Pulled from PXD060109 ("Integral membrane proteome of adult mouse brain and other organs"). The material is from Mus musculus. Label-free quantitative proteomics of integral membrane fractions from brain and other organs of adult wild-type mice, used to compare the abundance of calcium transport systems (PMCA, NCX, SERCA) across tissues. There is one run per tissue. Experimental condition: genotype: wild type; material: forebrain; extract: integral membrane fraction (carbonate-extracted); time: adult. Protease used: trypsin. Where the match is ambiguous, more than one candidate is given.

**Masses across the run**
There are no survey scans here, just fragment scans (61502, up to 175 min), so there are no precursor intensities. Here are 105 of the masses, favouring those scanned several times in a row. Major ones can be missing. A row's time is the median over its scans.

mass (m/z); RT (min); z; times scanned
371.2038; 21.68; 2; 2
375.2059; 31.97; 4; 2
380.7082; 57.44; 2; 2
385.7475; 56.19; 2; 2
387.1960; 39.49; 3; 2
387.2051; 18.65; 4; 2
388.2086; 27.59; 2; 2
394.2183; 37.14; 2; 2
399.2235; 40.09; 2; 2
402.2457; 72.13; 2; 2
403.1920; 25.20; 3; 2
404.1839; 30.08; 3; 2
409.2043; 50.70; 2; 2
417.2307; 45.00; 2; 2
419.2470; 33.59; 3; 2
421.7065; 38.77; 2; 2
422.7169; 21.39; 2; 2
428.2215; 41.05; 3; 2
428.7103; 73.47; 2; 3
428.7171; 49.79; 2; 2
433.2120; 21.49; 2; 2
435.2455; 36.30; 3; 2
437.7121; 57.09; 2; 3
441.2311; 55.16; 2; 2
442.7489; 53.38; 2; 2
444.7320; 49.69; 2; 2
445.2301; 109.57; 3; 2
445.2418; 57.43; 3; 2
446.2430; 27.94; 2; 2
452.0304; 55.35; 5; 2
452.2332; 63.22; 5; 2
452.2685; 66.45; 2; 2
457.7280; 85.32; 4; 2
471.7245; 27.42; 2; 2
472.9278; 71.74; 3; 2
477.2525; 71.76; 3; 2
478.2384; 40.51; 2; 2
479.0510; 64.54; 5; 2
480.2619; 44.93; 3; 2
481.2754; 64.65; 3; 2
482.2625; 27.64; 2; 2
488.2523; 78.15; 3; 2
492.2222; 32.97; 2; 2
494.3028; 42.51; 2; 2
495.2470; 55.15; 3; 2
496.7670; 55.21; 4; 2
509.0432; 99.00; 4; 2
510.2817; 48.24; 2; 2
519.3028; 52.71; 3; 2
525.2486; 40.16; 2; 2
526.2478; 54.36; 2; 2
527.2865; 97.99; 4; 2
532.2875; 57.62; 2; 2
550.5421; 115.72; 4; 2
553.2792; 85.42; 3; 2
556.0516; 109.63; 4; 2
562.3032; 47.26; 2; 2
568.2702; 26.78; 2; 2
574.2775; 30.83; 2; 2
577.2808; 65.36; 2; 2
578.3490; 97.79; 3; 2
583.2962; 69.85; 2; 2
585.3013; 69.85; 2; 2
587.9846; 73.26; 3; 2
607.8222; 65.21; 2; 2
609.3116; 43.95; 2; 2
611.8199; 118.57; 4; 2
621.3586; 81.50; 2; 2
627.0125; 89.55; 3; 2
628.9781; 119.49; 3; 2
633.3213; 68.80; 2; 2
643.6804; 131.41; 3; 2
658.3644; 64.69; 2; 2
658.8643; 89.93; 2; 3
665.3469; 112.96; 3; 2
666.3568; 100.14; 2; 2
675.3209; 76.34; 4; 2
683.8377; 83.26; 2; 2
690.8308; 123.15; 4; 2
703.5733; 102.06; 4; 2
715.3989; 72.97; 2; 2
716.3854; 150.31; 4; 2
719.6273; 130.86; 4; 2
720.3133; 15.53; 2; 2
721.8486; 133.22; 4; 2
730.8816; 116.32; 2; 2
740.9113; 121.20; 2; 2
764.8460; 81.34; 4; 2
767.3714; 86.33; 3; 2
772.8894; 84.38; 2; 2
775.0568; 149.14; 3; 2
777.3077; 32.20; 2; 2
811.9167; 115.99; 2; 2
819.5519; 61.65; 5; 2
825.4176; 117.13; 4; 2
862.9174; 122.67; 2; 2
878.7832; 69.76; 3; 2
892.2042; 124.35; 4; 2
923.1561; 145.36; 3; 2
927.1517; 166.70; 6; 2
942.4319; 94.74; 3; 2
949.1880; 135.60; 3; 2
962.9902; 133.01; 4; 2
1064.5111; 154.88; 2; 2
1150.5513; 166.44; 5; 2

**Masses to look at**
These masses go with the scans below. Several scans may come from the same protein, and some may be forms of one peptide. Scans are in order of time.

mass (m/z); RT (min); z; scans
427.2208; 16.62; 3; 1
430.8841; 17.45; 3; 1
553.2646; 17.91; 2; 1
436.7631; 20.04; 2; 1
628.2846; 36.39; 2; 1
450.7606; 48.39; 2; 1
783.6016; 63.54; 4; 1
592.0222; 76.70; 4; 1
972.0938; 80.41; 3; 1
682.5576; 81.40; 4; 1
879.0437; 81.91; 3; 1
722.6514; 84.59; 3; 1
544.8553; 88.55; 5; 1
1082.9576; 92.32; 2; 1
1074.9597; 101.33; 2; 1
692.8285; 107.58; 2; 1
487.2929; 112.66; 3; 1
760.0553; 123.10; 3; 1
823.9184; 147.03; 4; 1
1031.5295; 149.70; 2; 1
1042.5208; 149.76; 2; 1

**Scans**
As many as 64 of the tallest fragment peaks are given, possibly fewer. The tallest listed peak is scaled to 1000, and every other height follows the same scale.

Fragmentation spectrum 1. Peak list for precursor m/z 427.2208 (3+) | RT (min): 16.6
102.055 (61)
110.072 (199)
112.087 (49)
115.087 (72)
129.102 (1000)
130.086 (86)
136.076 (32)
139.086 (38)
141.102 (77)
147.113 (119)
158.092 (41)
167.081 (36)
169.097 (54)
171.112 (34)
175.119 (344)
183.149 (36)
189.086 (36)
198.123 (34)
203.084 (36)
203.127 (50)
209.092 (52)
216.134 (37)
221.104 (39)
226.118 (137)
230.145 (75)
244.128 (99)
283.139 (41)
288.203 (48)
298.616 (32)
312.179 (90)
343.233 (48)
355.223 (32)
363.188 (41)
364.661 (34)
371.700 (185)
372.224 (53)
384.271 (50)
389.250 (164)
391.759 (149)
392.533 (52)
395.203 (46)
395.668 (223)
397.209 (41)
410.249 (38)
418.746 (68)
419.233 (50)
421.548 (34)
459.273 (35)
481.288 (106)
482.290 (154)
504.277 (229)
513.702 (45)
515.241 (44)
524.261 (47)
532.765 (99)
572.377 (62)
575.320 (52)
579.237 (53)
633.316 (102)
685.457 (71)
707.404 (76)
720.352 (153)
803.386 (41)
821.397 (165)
Assigned peaks:
y1 +R	175.119
y2 +I	288.203
y3 +T	389.250
y4 +D	504.277
y5 +E	633.316
y6 +S	720.352
y7 +T	821.397
y9++ +DK	532.765
b2 +SK	216.134
y1-NH3	158.092
y3-NH3	372.224
y4-NH3++	244.128
y7-H2O	803.386
b2-H2O	198.123
prec-NH3+++	421.548
immonium E	102.055
immonium R-NH3	112.087
Ranked matches:
  SKDKTSEDTIR (98%)
From: Ribosome-recycling factor, mitochondrial (Mrrf, Q9D6S7)

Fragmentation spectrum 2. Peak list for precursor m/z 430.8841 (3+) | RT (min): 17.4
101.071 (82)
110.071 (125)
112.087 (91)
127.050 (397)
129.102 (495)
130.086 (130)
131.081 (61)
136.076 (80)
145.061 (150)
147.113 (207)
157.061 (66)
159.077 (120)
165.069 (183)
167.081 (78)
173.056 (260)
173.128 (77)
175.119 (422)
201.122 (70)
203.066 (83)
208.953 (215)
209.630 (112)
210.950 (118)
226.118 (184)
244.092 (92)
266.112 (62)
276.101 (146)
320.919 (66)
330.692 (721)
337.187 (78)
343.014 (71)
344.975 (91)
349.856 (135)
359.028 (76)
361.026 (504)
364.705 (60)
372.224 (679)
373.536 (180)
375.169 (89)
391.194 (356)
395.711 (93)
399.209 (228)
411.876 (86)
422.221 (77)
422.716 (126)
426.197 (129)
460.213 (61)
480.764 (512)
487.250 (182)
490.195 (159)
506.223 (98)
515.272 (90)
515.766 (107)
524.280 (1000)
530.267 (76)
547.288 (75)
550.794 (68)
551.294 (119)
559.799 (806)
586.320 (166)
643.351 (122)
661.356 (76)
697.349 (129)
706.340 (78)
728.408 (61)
Assigned peaks:
y1 +R	175.119
y3 +SE	391.194
y4 +N(+0.98)	506.223
y6++ +KR	395.711
y8++ +GL	480.764
y9++ +S	524.280
y9+++	349.856
y10++ +A	559.799
y10+++	373.536
y11+++ +D	411.876
b2 +GD	173.056
b3 +A	244.092
y9-H2O++	515.272
y9-NH3++	515.766
y10-H2O++	550.794
a2	145.061
immonium R-NH3	112.087
Ranked matches:
  GDASGLKRN(+0.98)SER (98%)
From: Mitochondrial import receptor subunit TOM70 (Tomm70, Q9CZW5)

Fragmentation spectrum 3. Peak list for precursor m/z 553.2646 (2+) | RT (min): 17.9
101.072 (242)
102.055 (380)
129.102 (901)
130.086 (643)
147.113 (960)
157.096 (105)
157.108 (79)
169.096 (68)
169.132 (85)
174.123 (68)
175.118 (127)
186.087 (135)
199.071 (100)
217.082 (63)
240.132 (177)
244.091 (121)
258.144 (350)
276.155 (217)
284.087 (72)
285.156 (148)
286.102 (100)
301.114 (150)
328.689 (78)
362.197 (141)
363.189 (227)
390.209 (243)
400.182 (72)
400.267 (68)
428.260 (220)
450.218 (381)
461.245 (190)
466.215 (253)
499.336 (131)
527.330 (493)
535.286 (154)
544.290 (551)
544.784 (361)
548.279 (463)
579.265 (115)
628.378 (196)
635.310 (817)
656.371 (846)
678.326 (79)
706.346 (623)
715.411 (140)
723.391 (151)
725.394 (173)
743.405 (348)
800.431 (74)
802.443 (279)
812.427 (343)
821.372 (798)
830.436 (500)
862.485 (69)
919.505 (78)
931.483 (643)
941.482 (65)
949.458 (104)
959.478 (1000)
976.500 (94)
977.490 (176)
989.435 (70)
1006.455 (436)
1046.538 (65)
Assigned peaks:
y1 +R	175.118
y4 +GSA	390.209
y5 +A	461.245
y6 +S	548.279
y7 +S	635.310
y8 +A	706.346
y9 +D	821.372
y11 +GQ	1006.455
b2 +VG	157.096
b3 +Q	285.156
b4 +D	400.182
y1-H2O	157.108
y10-H2O++	466.215
y11-NH3	989.435
a2	129.102
int GQD	301.114
immonium Q	101.072
Ranked matches:
  VGQDASSAGSAR (99%)
From: Ephrin-B2 (Efnb2, P52800)
Probable second peptide in the scan: RATVVESSEK, 2+, precursor 553.30. Ions: y1 147.113, y2 276.155, y3 363.189, b4 428.260, y4 450.218, b5 527.330, y5 579.265, b6 656.371, y6 678.326, b7 743.405, b8 830.436, b9 959.478

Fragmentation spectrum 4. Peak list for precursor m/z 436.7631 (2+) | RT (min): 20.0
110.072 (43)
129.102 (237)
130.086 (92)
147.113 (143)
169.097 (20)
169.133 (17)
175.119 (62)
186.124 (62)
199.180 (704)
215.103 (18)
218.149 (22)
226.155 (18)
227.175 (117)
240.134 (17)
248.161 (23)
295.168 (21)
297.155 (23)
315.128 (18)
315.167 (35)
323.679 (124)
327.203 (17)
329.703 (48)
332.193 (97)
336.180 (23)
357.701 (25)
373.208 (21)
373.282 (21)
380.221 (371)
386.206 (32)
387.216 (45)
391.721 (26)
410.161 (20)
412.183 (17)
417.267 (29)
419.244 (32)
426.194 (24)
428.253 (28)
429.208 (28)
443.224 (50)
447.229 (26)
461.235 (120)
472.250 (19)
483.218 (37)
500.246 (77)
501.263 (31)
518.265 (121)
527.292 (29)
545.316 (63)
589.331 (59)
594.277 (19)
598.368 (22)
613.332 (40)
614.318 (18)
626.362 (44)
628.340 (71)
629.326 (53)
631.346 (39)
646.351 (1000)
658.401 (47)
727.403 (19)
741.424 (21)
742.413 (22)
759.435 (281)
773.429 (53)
Assigned peaks:
y1 +K	147.113
y2 +A	218.149
y3 +N	332.193
y4 +E	461.235
y5 +K	589.331
y5++	295.168
y6 +G	646.351
y6++	323.679
y7 +L	759.435
y7++	380.221
b2 +LL	227.175
y1-H2O	129.102
y1-NH3	130.086
y3-NH3	315.167
y4-H2O	443.224
y6-H2O	628.340
y6-NH3	629.326
y7-H2O	741.424
y7-NH3	742.413
a2	199.180
prec-NH3++	428.253
int GK	186.124
int ENA	315.128
int GKEN	429.208
Ranked matches:
  LLGKENAK (99%)
From: Mitochondrial import receptor subunit TOM70 (Tomm70, Q9CZW5)

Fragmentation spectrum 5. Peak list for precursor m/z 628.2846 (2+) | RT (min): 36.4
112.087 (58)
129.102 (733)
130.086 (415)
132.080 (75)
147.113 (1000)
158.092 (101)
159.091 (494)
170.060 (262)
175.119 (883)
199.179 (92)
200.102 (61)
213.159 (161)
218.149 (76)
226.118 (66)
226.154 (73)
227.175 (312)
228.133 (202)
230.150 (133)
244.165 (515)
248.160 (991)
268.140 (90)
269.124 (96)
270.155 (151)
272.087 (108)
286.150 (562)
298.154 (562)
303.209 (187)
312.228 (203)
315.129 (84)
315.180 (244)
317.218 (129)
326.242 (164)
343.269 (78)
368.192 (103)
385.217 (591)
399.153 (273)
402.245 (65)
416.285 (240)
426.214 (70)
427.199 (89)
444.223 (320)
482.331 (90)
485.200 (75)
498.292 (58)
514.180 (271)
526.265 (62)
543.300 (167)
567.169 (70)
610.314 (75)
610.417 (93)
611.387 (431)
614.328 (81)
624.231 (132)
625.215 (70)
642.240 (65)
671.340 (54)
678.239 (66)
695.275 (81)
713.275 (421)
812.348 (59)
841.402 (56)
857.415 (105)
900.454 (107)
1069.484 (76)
Assigned peaks:
y1 +K	147.113
y2 +T	248.160
y3 +C(+47.98)	399.153
y4 +D	514.180
y5 +Q	642.240
y6 +A	713.275
y7 +V	812.348
y9 +KE	1069.484
b2 +WK	315.180
b3 +E	444.223
b5 +VA	614.328
b7 +QD	857.415
y1-H2O	129.102
y1-NH3	130.086
y2-H2O	230.150
y5-H2O	624.231
y5-NH3	625.215
b2-NH3	298.154
b3-H2O	426.214
b3-NH3	427.199
b4-NH3	526.265
int AQ	200.102
int AQD	315.129
immonium W	159.091
Ranked matches:
  WKEVAQDC(+47.98)TK (90%)
From: Mitochondrial import receptor subunit TOM70 (Tomm70, Q9CZW5)

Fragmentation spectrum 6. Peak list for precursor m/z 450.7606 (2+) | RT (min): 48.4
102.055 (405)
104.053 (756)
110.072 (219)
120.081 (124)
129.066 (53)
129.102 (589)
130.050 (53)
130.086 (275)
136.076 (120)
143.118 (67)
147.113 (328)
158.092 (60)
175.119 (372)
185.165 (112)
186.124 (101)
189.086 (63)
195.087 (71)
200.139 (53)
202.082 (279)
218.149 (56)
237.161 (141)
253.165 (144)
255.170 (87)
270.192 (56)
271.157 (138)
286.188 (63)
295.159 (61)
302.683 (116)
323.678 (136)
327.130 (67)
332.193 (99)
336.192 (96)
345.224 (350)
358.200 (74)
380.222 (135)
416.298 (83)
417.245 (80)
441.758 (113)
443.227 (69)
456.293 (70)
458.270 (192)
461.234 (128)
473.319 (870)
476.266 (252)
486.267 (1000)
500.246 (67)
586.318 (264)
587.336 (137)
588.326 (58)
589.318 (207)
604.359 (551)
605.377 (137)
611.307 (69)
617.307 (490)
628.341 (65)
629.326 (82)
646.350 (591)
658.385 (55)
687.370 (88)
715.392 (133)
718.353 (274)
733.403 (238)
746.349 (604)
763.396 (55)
Against scan 4, the neutral mass is about 28.00 Da heavier. Shared peaks include that scan's y1, y2, y3, y4, y6, y6++ and y7++. Shifted by that mass: that scan's b2 to 255.170.
Assigned peaks:
y1 +K	147.113
y2 +A	218.149
y3 +N	332.193
y4 +E	461.234
y6 +GK	646.350
y6++	323.678
y7++ +L	380.222
b2 +(+27.99)-LL	255.170
y1-H2O	129.102
y1-NH3	130.086
y2-H2O	200.139
y4-H2O	443.227
y6-H2O	628.341
y6-NH3	629.326
b2-H2O	237.161
prec-H2O++	441.758
immonium E	102.055
Ranked matches:
  (+27.99)-LLGKENAK (85%)
From: Mitochondrial import receptor subunit TOM70 (Tomm70, Q9CZW5)

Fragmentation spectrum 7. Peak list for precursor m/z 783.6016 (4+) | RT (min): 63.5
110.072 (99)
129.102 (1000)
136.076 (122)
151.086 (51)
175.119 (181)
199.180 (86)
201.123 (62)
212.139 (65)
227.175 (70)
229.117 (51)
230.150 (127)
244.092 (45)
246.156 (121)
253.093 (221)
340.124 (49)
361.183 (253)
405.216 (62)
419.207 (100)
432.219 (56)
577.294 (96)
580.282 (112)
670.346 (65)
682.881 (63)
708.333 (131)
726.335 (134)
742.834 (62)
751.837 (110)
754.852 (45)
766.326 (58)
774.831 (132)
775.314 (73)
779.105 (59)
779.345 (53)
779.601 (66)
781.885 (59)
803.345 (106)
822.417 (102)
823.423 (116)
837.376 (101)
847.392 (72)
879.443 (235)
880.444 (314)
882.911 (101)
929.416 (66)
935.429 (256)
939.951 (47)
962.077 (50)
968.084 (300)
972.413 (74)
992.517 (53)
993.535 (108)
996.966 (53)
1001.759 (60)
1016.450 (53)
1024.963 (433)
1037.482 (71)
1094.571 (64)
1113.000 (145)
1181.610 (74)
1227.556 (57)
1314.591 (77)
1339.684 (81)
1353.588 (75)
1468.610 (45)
Assigned peaks:
y1 +R	175.119
y5	577.294
y6 +M	708.333
y7 +E	837.376
y9 +SL	1037.482
y13	1353.588
y14 +D	1468.610
y15++ +H	803.345
y19++	972.413
y22++ +PAL	1113.000
y28+++	968.084
y29+++ +T	1001.759
b2 +KT	230.150
b2-H2O	212.139
b8-H3PO4++	405.216
b15-H2O++	754.852
prec-H2O++++	779.105
prec-NH3++++	779.345
immonium H	110.072
prec-NH3++++ 13C	779.601
Ranked matches:
  KTPEGRAS(+79.97)PALGSGHHDGSGDSLEMSSLDR (80%)
From: Mitochondrial import receptor subunit TOM70 (Tomm70, Q9CZW5), if the peptide is right

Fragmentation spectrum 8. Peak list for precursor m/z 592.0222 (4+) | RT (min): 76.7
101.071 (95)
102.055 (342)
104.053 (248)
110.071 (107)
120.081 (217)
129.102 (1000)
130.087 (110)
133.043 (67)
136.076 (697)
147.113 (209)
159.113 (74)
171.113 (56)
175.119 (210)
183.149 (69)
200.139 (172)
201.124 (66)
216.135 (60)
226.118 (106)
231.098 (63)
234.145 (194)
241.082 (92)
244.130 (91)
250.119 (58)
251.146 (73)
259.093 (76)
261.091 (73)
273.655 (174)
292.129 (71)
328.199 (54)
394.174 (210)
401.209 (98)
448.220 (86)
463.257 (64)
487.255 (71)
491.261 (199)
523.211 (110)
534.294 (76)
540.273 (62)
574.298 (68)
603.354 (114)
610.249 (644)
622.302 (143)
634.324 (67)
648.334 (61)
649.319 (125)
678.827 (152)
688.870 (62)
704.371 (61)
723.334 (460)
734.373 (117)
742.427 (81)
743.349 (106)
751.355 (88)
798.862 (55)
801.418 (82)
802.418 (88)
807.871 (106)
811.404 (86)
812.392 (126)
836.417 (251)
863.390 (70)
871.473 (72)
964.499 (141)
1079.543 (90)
Assigned peaks:
y1 +K	147.113
y2 +S	234.145
y3 +C(+57.02)	394.174
y5 +SE	610.249
y6 +I	723.334
y7 +I	836.417
y9 +DK	1079.543
y9++	540.273
y11++ +NY	678.827
y12++ +E	743.349
y13++ +E	807.871
b2 +AK	200.139
b3 +Q	328.199
b4 +Y	491.261
b5 +M	622.302
y1-H2O	129.102
y1-NH3	130.087
y2-H2O	216.135
y13-H2O++	798.862
y14-H2O++	863.390
int IS	201.124
int EE-CO	231.098
int EE-H2O	241.082
int DK	244.130
int EE	259.093
int ME	261.091
int QY	292.129
immonium Q	101.071
immonium E	102.055
immonium M	104.053
immonium C(cam)	133.043
immonium Y	136.076
Ranked matches:
  AKQYMEEENYDKIISEC(+57.02)SK (99%)
From: Mitochondrial import receptor subunit TOM70 (Tomm70, Q9CZW5)

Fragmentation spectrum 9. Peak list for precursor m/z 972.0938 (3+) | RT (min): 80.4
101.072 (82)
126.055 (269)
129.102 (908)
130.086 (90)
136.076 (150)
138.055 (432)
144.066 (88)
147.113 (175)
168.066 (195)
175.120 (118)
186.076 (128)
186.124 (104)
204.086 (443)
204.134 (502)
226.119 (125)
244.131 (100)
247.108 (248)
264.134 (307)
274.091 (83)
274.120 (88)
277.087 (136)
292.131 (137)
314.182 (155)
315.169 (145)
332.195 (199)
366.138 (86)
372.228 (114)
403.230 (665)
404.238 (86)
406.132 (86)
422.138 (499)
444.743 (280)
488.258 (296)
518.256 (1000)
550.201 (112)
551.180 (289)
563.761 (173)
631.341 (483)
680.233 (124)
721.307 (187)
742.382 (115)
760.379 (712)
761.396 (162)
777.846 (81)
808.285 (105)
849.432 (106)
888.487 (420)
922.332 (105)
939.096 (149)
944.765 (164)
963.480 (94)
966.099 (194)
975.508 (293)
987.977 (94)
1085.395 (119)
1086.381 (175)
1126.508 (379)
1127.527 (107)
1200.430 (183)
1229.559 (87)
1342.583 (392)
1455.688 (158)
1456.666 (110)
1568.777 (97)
Assigned peaks:
y1 +K	147.113
y2 +G	204.134
y3 +Q	332.195
y4 +A	403.230
y5 +D	518.256
y6 +I	631.341
y7 +E	760.379
y8 +K	888.487
y8++	444.743
y9 +S	975.508
y9++	488.258
y10 +C(+47.98)	1126.508
y10++	563.761
y12 +SE	1342.583
y13 +I	1455.688
y14 +I	1568.777
y17++ +YDK	987.977
b2 +QY	292.131
y1-H2O	129.102
y1-NH3	130.086
y2-H2O	186.124
y3-H2O	314.182
y3-NH3	315.169
y7-H2O	742.382
y21-H2O++	1229.559
b2-H2O	274.120
b3-NH3	422.138
b4-H2O	550.201
b4-NH3	551.180
b5-NH3	680.233
b6-H2O	808.285
b7-H2O	922.332
b8-H2O	1085.395
b8-NH3	1086.381
b9-H2O	1200.430
b11-H2O++	721.307
b12-H2O++	777.846
a1	101.072
a2	264.134
prec-H2O+++	966.099
int DK	244.131
int M(+15.99)E	277.087
int M(+15.99)EE	406.132
immonium Y	136.076
Ranked matches:
  QYM(+15.99)EEENYDKIISEC(+47.98)SKEIDAQGK (90%)
From: Mitochondrial import receptor subunit TOM70 (Tomm70, Q9CZW5)

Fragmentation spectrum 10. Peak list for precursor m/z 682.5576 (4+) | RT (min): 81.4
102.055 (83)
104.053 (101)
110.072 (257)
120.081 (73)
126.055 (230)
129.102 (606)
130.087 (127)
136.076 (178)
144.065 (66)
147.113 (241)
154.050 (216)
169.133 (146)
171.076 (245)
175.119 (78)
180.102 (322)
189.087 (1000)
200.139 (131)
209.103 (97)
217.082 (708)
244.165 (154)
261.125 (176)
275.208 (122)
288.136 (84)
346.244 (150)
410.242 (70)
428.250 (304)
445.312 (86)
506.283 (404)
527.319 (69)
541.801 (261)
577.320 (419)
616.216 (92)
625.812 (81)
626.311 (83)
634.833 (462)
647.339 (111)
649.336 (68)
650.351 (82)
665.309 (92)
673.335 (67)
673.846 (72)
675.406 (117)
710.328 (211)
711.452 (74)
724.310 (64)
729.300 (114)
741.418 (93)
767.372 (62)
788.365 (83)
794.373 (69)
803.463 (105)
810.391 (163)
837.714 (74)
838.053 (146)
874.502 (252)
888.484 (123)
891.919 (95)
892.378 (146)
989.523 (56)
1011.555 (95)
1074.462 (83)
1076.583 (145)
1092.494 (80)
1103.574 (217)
Assigned peaks:
y1 +K	147.113
y2 +K	275.208
y3 +A	346.244
y4 +V	445.312
y6 +TE	675.406
y7 +Q	803.463
y8 +A	874.502
y9 +H	1011.555
y9++	506.283
y10++ +A	541.801
y11++ +A	577.320
y12++ +D	634.833
y13++ +C(+47.98)	710.328
y15++ +SL	810.391
y16++ +Y	891.919
y22+++	837.714
b2 +SE	217.082
y1-H2O	129.102
y1-NH3	130.087
a2	189.087
int AK	200.139
int AH	209.103
int EVAK	428.250
immonium E	102.055
immonium M	104.053
immonium H	110.072
immonium Y	136.076
y22+++ 13C	838.053
Ranked matches:
  SEMEM(+15.99)AHLYSLC(+47.98)DAAHAQTEVAKK (55%)
  SEM(+15.99)EMAHLYSLC(+47.98)DAAHAQTEVAKK (30%)
Too few site-determining ions to place the modification firmly.
From: Mitochondrial import receptor subunit TOM70 (Tomm70, Q9CZW5)

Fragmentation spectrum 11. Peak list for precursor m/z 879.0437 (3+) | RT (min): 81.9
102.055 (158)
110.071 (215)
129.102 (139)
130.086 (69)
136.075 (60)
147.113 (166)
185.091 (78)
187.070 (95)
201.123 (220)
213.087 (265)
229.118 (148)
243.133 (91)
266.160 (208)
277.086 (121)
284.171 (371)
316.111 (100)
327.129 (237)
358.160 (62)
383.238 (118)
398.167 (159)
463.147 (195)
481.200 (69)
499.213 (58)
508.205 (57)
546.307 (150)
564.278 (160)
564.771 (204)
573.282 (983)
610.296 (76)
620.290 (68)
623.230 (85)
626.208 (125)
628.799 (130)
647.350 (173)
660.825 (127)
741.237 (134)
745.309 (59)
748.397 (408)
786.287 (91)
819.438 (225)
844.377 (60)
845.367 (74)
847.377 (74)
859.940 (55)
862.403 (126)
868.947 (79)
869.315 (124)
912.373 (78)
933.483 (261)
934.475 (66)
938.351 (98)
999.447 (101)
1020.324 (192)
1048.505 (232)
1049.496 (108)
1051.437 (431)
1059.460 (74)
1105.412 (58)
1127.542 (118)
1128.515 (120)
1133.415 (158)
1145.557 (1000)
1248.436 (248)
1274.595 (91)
Assigned peaks:
y1 +K	147.113
y2 +H	284.171
y3 +V	383.238
y4 +Y	546.307
y5 +T	647.350
y6 +T	748.397
y7 +A	819.438
y8 +N	933.483
y9 +D	1048.505
y10 +P	1145.557
y10++	573.282
y11 +E	1274.595
b2 +AD	187.070
b3 +E	316.111
b4 +M(+15.99)	463.147
b5 +Y	626.208
b6 +D	741.237
b8 +KC(+47.98)	1020.324
b9 +I	1133.415
b10 +D	1248.436
y1-H2O	129.102
y1-NH3	130.086
y2-H2O	266.160
y10-H2O	1127.542
y10-NH3	1128.515
y10-H2O++	564.278
y10-NH3++	564.771
y11-H2O++	628.799
a9	1105.412
int PD-CO	185.091
int ID-CO	201.123
int PD	213.087
int ID	229.118
int LE	243.133
int EM(+15.99)	277.086
int PDN	327.129
int DLE	358.160
int PDNA	398.167
int PDNAT	499.213
int DKC(+47.98)I	508.205
immonium E	102.055
immonium H	110.071
immonium Y	136.075
Ranked matches:
  ADEM(+15.99)YDKC(+47.98)IDLEPDNATTYVHK (90%)
From: Mitochondrial import receptor subunit TOM70 (Tomm70, Q9CZW5)

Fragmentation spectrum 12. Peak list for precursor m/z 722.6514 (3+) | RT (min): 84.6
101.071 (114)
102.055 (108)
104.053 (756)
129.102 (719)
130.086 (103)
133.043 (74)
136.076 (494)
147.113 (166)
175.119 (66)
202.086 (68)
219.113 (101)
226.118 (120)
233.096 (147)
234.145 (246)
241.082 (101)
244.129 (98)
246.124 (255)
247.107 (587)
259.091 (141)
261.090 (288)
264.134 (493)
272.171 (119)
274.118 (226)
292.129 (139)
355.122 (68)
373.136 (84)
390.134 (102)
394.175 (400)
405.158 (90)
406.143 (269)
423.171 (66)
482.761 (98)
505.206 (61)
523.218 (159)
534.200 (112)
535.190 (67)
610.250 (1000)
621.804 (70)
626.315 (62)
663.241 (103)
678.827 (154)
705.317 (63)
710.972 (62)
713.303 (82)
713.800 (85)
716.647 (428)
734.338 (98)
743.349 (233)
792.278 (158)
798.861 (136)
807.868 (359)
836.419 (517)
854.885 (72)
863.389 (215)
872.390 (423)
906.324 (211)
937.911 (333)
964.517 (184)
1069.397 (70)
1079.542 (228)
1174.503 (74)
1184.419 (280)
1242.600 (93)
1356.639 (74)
Against scan 8, this peptide measures about 199.13 Da lighter. Shared peaks include that scan's y2, y3, y5, y7, y9, y11++, y12++ and y13++. Moved by the same mass: scan 8's b4 to 292.129 (b2 here), b5 to 423.171 (b3 here).
Assigned peaks:
y1 +K	147.113
y2 +S	234.145
y3 +C(+57.02)	394.175
y4 +E	523.218
y5 +S	610.250
y7 +II	836.419
y8 +K	964.517
y8++	482.761
y9 +D	1079.542
y10 +Y	1242.600
y10++	621.804
y11 +N	1356.639
y11++	678.827
y12++ +E	743.349
y13++ +E	807.868
y14++ +E	872.390
y15++ +M	937.911
b2 +QY	292.129
b3 +M	423.171
y1-H2O	129.102
y1-NH3	130.086
y4-H2O	505.206
y6-H2O	705.317
y12-H2O++	734.338
y13-H2O++	798.861
y14-H2O++	863.389
b2-H2O	274.118
b3-H2O	405.158
b3-NH3	406.143
b4-H2O	534.200
b4-NH3	535.190
b5-H2O	663.241
b7-H2O	906.324
b8-H2O	1069.397
b9-H2O	1184.419
b11-H2O++	713.303
b11-NH3++	713.800
a1	101.071
a2	264.134
prec-H2O+++	716.647
int ME-CO	233.096
int EE-H2O	241.082
int DK	244.129
int EE	259.091
int ME	261.090
int EEN-H2O	355.122
int EEN	373.136
int MEE	390.134
immonium E	102.055
immonium M	104.053
immonium C(cam)	133.043
immonium Y	136.076
Ranked matches:
  QYMEEENYDKIISEC(+57.02)SK (99%)
From: Mitochondrial import receptor subunit TOM70 (Tomm70, Q9CZW5)

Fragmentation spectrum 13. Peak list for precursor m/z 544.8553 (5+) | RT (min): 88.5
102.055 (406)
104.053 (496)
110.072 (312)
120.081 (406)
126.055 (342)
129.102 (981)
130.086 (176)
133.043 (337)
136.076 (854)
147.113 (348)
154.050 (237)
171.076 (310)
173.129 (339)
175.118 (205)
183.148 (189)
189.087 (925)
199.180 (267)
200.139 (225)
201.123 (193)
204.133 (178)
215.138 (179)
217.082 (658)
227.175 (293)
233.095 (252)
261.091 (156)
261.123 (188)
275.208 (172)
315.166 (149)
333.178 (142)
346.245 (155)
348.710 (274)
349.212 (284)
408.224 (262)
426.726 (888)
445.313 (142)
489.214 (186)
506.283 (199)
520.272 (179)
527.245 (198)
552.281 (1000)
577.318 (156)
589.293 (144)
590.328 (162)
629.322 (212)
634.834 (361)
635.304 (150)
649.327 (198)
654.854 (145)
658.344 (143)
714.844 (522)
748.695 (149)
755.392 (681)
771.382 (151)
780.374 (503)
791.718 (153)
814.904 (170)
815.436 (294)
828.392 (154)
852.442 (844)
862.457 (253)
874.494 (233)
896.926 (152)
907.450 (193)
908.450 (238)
Assigned peaks:
y1 +K	147.113
y2 +K	275.208
y3 +A	346.245
y4 +V	445.313
y8	874.494
y9++ +H	506.283
y11++ +AA	577.318
y12++ +D	634.834
y13++ +C(+57.02)	714.844
y14++ +L	771.382
y15++ +S	814.904
y20+++	748.695
y21+++ +E	791.718
b2 +SE	217.082
y1-H2O	129.102
y1-NH3	130.086
a2	189.087
immonium E	102.055
immonium M	104.053
immonium H	110.072
immonium C(cam)	133.043
immonium Y	136.076
Ranked matches:
  SEMEMAHLYSLC(+57.02)DAAHAQTEVAKK (99%)
From: Mitochondrial import receptor subunit TOM70 (Tomm70, Q9CZW5)
Probable second peptide in the scan: KYPYPMPPLPDEGK, 3+, precursor 544.61. Ions: y2 204.133, y3 333.178, b4 552.281, y6 658.344, y7 755.392, b6 780.374, y8 852.442

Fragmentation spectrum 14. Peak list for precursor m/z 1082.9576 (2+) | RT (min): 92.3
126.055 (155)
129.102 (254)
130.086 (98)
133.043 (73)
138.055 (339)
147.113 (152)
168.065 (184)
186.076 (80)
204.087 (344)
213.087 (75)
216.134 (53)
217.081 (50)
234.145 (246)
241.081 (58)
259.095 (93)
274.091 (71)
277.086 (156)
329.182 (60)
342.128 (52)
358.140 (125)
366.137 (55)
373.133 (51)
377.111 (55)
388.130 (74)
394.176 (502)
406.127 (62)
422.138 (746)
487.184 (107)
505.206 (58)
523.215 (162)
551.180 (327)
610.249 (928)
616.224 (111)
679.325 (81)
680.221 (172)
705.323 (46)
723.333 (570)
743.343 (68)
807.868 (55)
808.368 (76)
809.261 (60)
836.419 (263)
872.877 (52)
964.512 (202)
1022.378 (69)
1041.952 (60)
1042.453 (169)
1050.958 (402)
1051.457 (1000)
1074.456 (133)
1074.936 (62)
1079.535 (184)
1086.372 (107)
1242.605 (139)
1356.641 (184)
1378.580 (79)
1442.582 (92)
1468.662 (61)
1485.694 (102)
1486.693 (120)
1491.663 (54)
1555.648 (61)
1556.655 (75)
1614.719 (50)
Relative to scan 12, the neutral mass is about 1.03 Da lighter. Shared peaks include that scan's y5, y7, y8, y9, y10, y11, y12++ and y13++. Shifted by that mass: that scan's b3 to 422.138.
Assigned peaks:
y1 +K	147.113
y2 +S	234.145
y3 +C(+57.02)	394.176
y4 +E	523.215
y5 +S	610.249
y6 +I	723.333
y7 +I	836.419
y8 +K	964.512
y9 +D	1079.535
y10 +Y	1242.605
y11 +N	1356.641
y12 +E	1485.694
y12++	743.343
y13 +E	1614.719
y13++	807.868
b3 +(-17.03)-QYM(+15.99)	422.138
b4 +E	551.180
b5 +E	680.221
b6 +E	809.261
b8 +NY	1086.372
b11 +DKI	1442.582
b12 +I	1555.648
y1-H2O	129.102
y1-NH3	130.086
y2-H2O	216.134
y4-H2O	505.206
y6-H2O	705.323
y12-NH3	1468.662
b3-CH4SO	358.140
b4-CH4SO	487.184
b5-CH4SO	616.224
b8-CH4SO	1022.378
b11-CH4SO	1378.580
b12-CH4SO	1491.663
prec-CH4SO++	1050.958
int SE	217.081
int M(+15.99)E	277.086
int EEN	373.133
int SEC(+57.02)	377.111
int M(+15.99)EE	406.127
immonium C(cam)	133.043
y13++ 13C	808.368
y12 13C	1486.693
b12 13C	1556.655
Ranked matches:
  (-17.03)-QYM(+15.99)EEENYDKIISEC(+57.02)SK (99%)
From: Mitochondrial import receptor subunit TOM70 (Tomm70, Q9CZW5)

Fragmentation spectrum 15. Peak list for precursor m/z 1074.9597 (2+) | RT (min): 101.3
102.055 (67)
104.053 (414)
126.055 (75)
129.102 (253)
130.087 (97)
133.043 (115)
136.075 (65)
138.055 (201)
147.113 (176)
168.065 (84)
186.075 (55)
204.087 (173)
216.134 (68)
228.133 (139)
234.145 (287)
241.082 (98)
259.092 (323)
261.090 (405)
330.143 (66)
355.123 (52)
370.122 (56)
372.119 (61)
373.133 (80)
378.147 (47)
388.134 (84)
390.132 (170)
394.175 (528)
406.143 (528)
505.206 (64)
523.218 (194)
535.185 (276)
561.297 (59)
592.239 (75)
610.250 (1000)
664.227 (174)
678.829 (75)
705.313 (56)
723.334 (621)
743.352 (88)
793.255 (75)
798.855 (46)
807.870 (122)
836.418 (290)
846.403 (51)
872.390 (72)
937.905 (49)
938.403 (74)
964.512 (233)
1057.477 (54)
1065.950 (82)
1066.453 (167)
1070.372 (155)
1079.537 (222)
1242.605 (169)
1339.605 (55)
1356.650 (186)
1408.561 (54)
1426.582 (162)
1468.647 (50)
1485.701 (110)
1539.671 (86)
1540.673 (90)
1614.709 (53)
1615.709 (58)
Compared with scan 14, this peptide measures about 16.00 Da lighter. Shared peaks include scan 14's y7, y8, y9, y10, y11, y12, y12++ and y13++. Moved by the same mass: that scan's b3 to 406.143, b4 to 535.185, b5 to 664.227, b8 to 1070.372, b11 to 1426.582.
Assigned peaks:
y1 +K	147.113
y2 +S	234.145
y3 +C(+57.02)	394.175
y4 +E	523.218
y5 +S	610.250
y6 +I	723.334
y7 +I	836.418
y8 +K	964.512
y9 +D	1079.537
y10 +Y	1242.605
y11 +N	1356.650
y11++	678.829
y12 +E	1485.701
y12++	743.352
y13++ +E	807.870
y14++ +E	872.390
y15++ +M	937.905
b3 +(-17.03)-QYM	406.143
b4 +E	535.185
b5 +E	664.227
b8 +ENY	1070.372
b11 +DKI	1426.582
b12 +I	1539.671
y1-H2O	129.102
y1-NH3	130.087
y2-H2O	216.134
y4-H2O	505.206
y5-H2O	592.239
b3-H2O	388.134
b11-H2O	1408.561
a3	378.147
prec-H2O++	1065.950
prec-NH3++	1066.453
int EE-H2O	241.082
int EE	259.092
int ME	261.090
int EEN-H2O	355.123
int MEE-H2O	372.119
int EEN	373.133
int MEE	390.132
immonium E	102.055
immonium M	104.053
immonium C(cam)	133.043
immonium Y	136.075
y15++ 13C	938.403
b12 13C	1540.673
Ranked matches:
  (-17.03)-QYMEEENYDKIISEC(+57.02)SK (99%)
From: Mitochondrial import receptor subunit TOM70 (Tomm70, Q9CZW5)

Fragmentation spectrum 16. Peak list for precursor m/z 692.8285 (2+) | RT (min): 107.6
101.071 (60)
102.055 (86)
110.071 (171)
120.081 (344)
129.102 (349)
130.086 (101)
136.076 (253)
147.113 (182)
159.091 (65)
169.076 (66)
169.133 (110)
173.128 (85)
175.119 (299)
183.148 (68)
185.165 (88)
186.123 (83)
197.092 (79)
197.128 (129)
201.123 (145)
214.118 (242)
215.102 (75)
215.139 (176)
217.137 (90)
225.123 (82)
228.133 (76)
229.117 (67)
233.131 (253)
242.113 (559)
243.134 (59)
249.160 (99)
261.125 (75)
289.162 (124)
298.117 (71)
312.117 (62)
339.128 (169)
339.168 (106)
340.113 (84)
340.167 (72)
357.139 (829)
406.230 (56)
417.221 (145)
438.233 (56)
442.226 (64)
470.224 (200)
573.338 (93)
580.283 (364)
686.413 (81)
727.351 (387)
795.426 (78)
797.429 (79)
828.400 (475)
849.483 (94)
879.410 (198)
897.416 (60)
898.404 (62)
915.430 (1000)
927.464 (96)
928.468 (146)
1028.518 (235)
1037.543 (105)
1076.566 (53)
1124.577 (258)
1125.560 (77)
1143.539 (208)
Assigned peaks:
y1 +R	175.119
y2 +N	289.162
y3 +Q	417.221
y4 +Y	580.283
y5 +F	727.351
y6 +T	828.400
y7 +S	915.430
y8 +L	1028.518
y9 +D	1143.539
b2 +(+27.99)-NV	242.113
b3 +D	357.139
b4 +L	470.224
y7-H2O	897.416
y7-NH3	898.404
b3-H2O	339.128
b3-NH3	340.113
a2	214.118
a4	442.226
int LS-CO	173.128
int LS	201.123
int VD	215.102
int DL	229.117
immonium Q	101.071
immonium F	120.081
immonium Y	136.076
Ranked matches:
  (+27.99)-NVDLSTFYQNR (85%)
From: Mitochondrial import receptor subunit TOM70 (Tomm70, Q9CZW5)

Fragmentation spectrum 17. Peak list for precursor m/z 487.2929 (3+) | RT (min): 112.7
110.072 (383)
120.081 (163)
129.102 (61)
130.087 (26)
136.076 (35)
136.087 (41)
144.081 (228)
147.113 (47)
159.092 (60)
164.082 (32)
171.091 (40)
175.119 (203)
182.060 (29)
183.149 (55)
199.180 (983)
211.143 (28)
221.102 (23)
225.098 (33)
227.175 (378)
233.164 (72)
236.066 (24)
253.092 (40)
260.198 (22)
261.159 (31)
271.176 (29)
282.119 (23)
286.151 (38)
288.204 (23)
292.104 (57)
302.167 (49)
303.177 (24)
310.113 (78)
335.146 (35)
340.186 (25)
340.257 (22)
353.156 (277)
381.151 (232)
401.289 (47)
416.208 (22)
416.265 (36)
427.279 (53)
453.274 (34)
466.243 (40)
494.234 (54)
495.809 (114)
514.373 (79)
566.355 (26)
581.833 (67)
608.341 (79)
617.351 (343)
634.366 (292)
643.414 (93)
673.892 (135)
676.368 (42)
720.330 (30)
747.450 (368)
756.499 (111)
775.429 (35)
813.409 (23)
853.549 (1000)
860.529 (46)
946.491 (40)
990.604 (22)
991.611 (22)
Assigned peaks:
y1 +R	175.119
y2 +L	288.204
y3 +L	401.289
y4 +L	514.373
y5 +E	643.414
y6 +I	756.499
y7 +P	853.549
y7++	427.279
y8 +H	990.604
y8++	495.809
y10++ +GD	581.833
y11++ +A	617.351
y12++ +L	673.892
b2 +LL	227.175
b9	946.491
y2-NH3	271.176
y11-H2O++	608.341
b12-H2O++	634.366
a2	199.180
int PI-CO	183.149
int PI	211.143
int DH-CO	225.098
int DH	253.092
int GDH	310.113
int PIE	340.186
int LLL	340.257
int AGDH	381.151
int PIEL	453.274
int PIELL	566.355
immonium H	110.072
y8 13C	991.611
Ranked matches:
  LLAGDHPIELLLR (99%)
From: SPARC-like protein 1 (Sparcl1, P70663)

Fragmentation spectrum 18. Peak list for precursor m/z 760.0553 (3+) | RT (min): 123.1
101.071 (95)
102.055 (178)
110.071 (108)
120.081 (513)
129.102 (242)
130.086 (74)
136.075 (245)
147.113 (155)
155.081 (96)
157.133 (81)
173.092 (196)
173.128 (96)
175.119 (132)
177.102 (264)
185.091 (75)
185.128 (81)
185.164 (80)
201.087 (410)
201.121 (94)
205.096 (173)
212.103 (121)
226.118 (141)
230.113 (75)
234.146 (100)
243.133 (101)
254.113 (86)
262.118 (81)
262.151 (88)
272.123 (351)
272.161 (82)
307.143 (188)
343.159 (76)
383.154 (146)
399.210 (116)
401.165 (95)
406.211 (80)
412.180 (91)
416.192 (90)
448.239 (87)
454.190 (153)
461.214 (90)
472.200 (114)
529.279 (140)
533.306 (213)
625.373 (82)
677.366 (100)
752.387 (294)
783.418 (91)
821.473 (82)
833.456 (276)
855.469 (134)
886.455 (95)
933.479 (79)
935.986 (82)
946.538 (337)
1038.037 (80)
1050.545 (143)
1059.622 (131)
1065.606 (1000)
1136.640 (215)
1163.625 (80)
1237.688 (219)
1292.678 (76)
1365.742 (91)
Assigned peaks: no ion series assigned
Ranked matches: no reliable match

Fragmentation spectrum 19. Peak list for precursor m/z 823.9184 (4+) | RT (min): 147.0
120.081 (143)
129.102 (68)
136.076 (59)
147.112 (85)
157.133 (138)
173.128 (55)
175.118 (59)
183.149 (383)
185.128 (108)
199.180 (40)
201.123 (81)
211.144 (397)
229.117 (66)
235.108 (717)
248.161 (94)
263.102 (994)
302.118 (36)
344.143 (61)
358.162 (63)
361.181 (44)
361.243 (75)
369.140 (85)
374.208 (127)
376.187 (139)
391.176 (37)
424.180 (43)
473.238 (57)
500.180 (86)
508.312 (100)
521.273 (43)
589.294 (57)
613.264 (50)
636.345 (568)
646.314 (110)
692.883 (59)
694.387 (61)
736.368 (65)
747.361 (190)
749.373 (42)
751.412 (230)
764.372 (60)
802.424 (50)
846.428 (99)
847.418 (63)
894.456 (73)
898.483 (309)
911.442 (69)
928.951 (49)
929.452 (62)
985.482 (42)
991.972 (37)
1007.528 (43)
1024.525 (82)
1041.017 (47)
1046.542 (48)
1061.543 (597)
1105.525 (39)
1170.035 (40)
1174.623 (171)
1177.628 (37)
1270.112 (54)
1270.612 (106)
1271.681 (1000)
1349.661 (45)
Assigned peaks:
y1 +K	147.112
y10	1177.628
y18++	1041.017
y19++ +E	1105.525
y20++ +E	1170.035
y22++ +SL	1270.112
b2 +AL	185.128
y1-H2O	129.102
y9-NH3	1061.543
a2	157.133
immonium F	120.081
y22++ 13C	1270.612
Ranked matches:
  ALVEDIISLEEVDEDMKSVVEALKDNFNK (90%)
From: Ribosome-recycling factor, mitochondrial (Mrrf, Q9D6S7)

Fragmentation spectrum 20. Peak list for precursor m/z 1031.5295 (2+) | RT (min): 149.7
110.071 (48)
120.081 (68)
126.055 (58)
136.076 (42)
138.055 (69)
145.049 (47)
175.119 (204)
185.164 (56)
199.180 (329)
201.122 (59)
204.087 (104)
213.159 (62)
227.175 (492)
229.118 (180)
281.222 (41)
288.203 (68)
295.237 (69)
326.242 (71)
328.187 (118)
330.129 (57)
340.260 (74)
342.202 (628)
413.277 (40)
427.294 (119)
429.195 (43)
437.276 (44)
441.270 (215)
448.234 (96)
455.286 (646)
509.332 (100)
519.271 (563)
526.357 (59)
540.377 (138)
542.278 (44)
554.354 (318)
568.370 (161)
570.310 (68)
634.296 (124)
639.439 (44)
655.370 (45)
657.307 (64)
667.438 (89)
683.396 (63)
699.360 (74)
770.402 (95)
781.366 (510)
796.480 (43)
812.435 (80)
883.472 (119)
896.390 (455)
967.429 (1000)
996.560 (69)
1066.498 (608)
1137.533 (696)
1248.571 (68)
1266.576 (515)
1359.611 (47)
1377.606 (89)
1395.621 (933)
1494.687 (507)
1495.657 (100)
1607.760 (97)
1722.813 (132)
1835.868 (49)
Assigned peaks:
y1 +R	175.119
y2 +I	288.203
y3 +C(+57.02)	448.234
y4 +A	519.271
y5 +D	634.296
y6 +F	781.366
y7 +D	896.390
y8 +A	967.429
y9 +V	1066.498
y10 +A	1137.533
y11 +E	1266.576
y12 +E	1395.621
y13 +V	1494.687
y14 +L	1607.760
y15 +D	1722.813
y16 +L	1835.868
b2 +IL	227.175
b3 +L	340.260
b4 +D	455.286
b5 +L	568.370
b6 +V	667.438
b7 +E	796.480
b9 +EA	996.560
y11-H2O	1248.571
y12-H2O	1377.606
b4-H2O	437.276
a2	199.180
a4	427.294
a5	540.377
a6	639.439
int LV-CO	185.164
int LD-CO	201.122
int LV	213.159
int LD	229.118
int DLV	328.187
int EEA	330.129
int LLD	342.202
int VEEA	429.195
int LDLV	441.270
immonium F	120.081
Ranked matches:
  ILLDLVEEAVADFDAC(+57.02)IR (99%)
From: Mitochondrial import receptor subunit TOM70 (Tomm70, Q9CZW5)

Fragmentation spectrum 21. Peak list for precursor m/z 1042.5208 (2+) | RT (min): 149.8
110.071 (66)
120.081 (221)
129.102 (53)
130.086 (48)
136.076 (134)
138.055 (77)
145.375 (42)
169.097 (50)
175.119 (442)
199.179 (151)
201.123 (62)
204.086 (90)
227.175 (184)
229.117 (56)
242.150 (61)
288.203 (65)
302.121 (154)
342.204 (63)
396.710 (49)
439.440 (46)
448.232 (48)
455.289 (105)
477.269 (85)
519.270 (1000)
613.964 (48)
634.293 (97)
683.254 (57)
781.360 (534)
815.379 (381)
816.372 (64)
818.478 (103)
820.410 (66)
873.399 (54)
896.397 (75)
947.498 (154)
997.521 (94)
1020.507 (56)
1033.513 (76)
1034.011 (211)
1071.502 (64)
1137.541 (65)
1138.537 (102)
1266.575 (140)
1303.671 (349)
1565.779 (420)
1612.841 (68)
Relative to scan 20, this peptide measures about 21.98 Da heavier. The peaks in common include scan 20's y2, y3, y4, y5, y6, y7, y10 and y11. Shifted by that mass: that scan's b7 to 818.478.
Assigned peaks:
y1 +R	175.119
y2 +I	288.203
y3 +C(+57.02)	448.232
y4 +A	519.270
y5 +D	634.293
y6 +F	781.360
y7 +D	896.397
y10 +AVA	1137.541
y11 +E	1266.575
y14++ +LVE(+21.98)	815.379
b2 +IL	227.175
b4 +LD	455.289
b7 +LVE(+21.98)	818.478
b8 +E	947.498
b12	1303.671
b14 +FD	1565.779
a2	199.179
prec-H2O++	1033.513
prec-NH3++	1034.011
int LD-CO	201.123
int LD	229.117
int AVA	242.150
int LLD	342.204
immonium F	120.081
Ranked matches:
  ILLDLVEEAVADFDAC(+57.02)IR, carrying a sodium ion in place of a proton (+21.982 Da) at an undetermined site (90%)
From: Mitochondrial import receptor subunit TOM70 (Tomm70, Q9CZW5)

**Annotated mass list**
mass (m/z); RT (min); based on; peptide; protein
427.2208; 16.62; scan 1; SKDKTSEDTIR; Mrrf
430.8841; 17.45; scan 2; GDASGLKRN(+0.98)SER; Tomm70
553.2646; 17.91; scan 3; VGQDASSAGSAR; Efnb2
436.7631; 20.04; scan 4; LLGKENAK; Tomm70
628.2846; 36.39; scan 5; WKEVAQDC(+47.98)TK; Tomm70
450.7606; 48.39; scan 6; (+27.99)-LLGKENAK; Tomm70
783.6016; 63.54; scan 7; KTPEGRAS(+79.97)PALGSGHHDGSGDSLEMSSLDR (uncertain); Tomm70, if the peptide is right
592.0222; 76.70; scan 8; AKQYMEEENYDKIISEC(+57.02)SK; Tomm70
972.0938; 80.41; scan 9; QYM(+15.99)EEENYDKIISEC(+47.98)SKEIDAQGK; Tomm70
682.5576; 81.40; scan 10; SEMEM(+15.99)AHLYSLC(+47.98)DAAHAQTEVAKK (site uncertain); Tomm70
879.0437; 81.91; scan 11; ADEM(+15.99)YDKC(+47.98)IDLEPDNATTYVHK; Tomm70
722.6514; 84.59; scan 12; QYMEEENYDKIISEC(+57.02)SK; Tomm70
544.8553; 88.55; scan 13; SEMEMAHLYSLC(+57.02)DAAHAQTEVAKK; Tomm70
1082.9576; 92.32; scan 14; (-17.03)-QYM(+15.99)EEENYDKIISEC(+57.02)SK; Tomm70
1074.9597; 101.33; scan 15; (-17.03)-QYMEEENYDKIISEC(+57.02)SK; Tomm70
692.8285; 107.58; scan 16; (+27.99)-NVDLSTFYQNR; Tomm70
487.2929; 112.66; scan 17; LLAGDHPIELLLR; Sparcl1
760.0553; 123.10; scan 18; unknown; -
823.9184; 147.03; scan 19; ALVEDIISLEEVDEDMKSVVEALKDNFNK; Mrrf
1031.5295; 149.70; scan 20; ILLDLVEEAVADFDAC(+57.02)IR; Tomm70
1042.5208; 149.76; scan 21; ILLDLVEEAVADFDAC(+57.02)IR with a sodium ion in place of a proton (+21.982 Da) (unlocalised); Tomm70

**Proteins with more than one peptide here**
- Scans 1 and 19: 2 peptides of Ribosome-recycling factor, mitochondrial (Mrrf, Q9D6S7). These scans cover residues 77-105 and 222-232 of its 262 residues.
- Scans 2, 4, 5, 6, 8, 9, 10, 11, 12, 13, 14, 15, 16, 20 and 21: 10 peptides of Mitochondrial import receptor subunit TOM70 (Tomm70, Q9CZW5). These scans cover residues 75-86, 152-162, 172-181, 237-244, 304-329, 415-432, 498-519 and 580-603 of its 611 residues. Scan 7 may belong here too.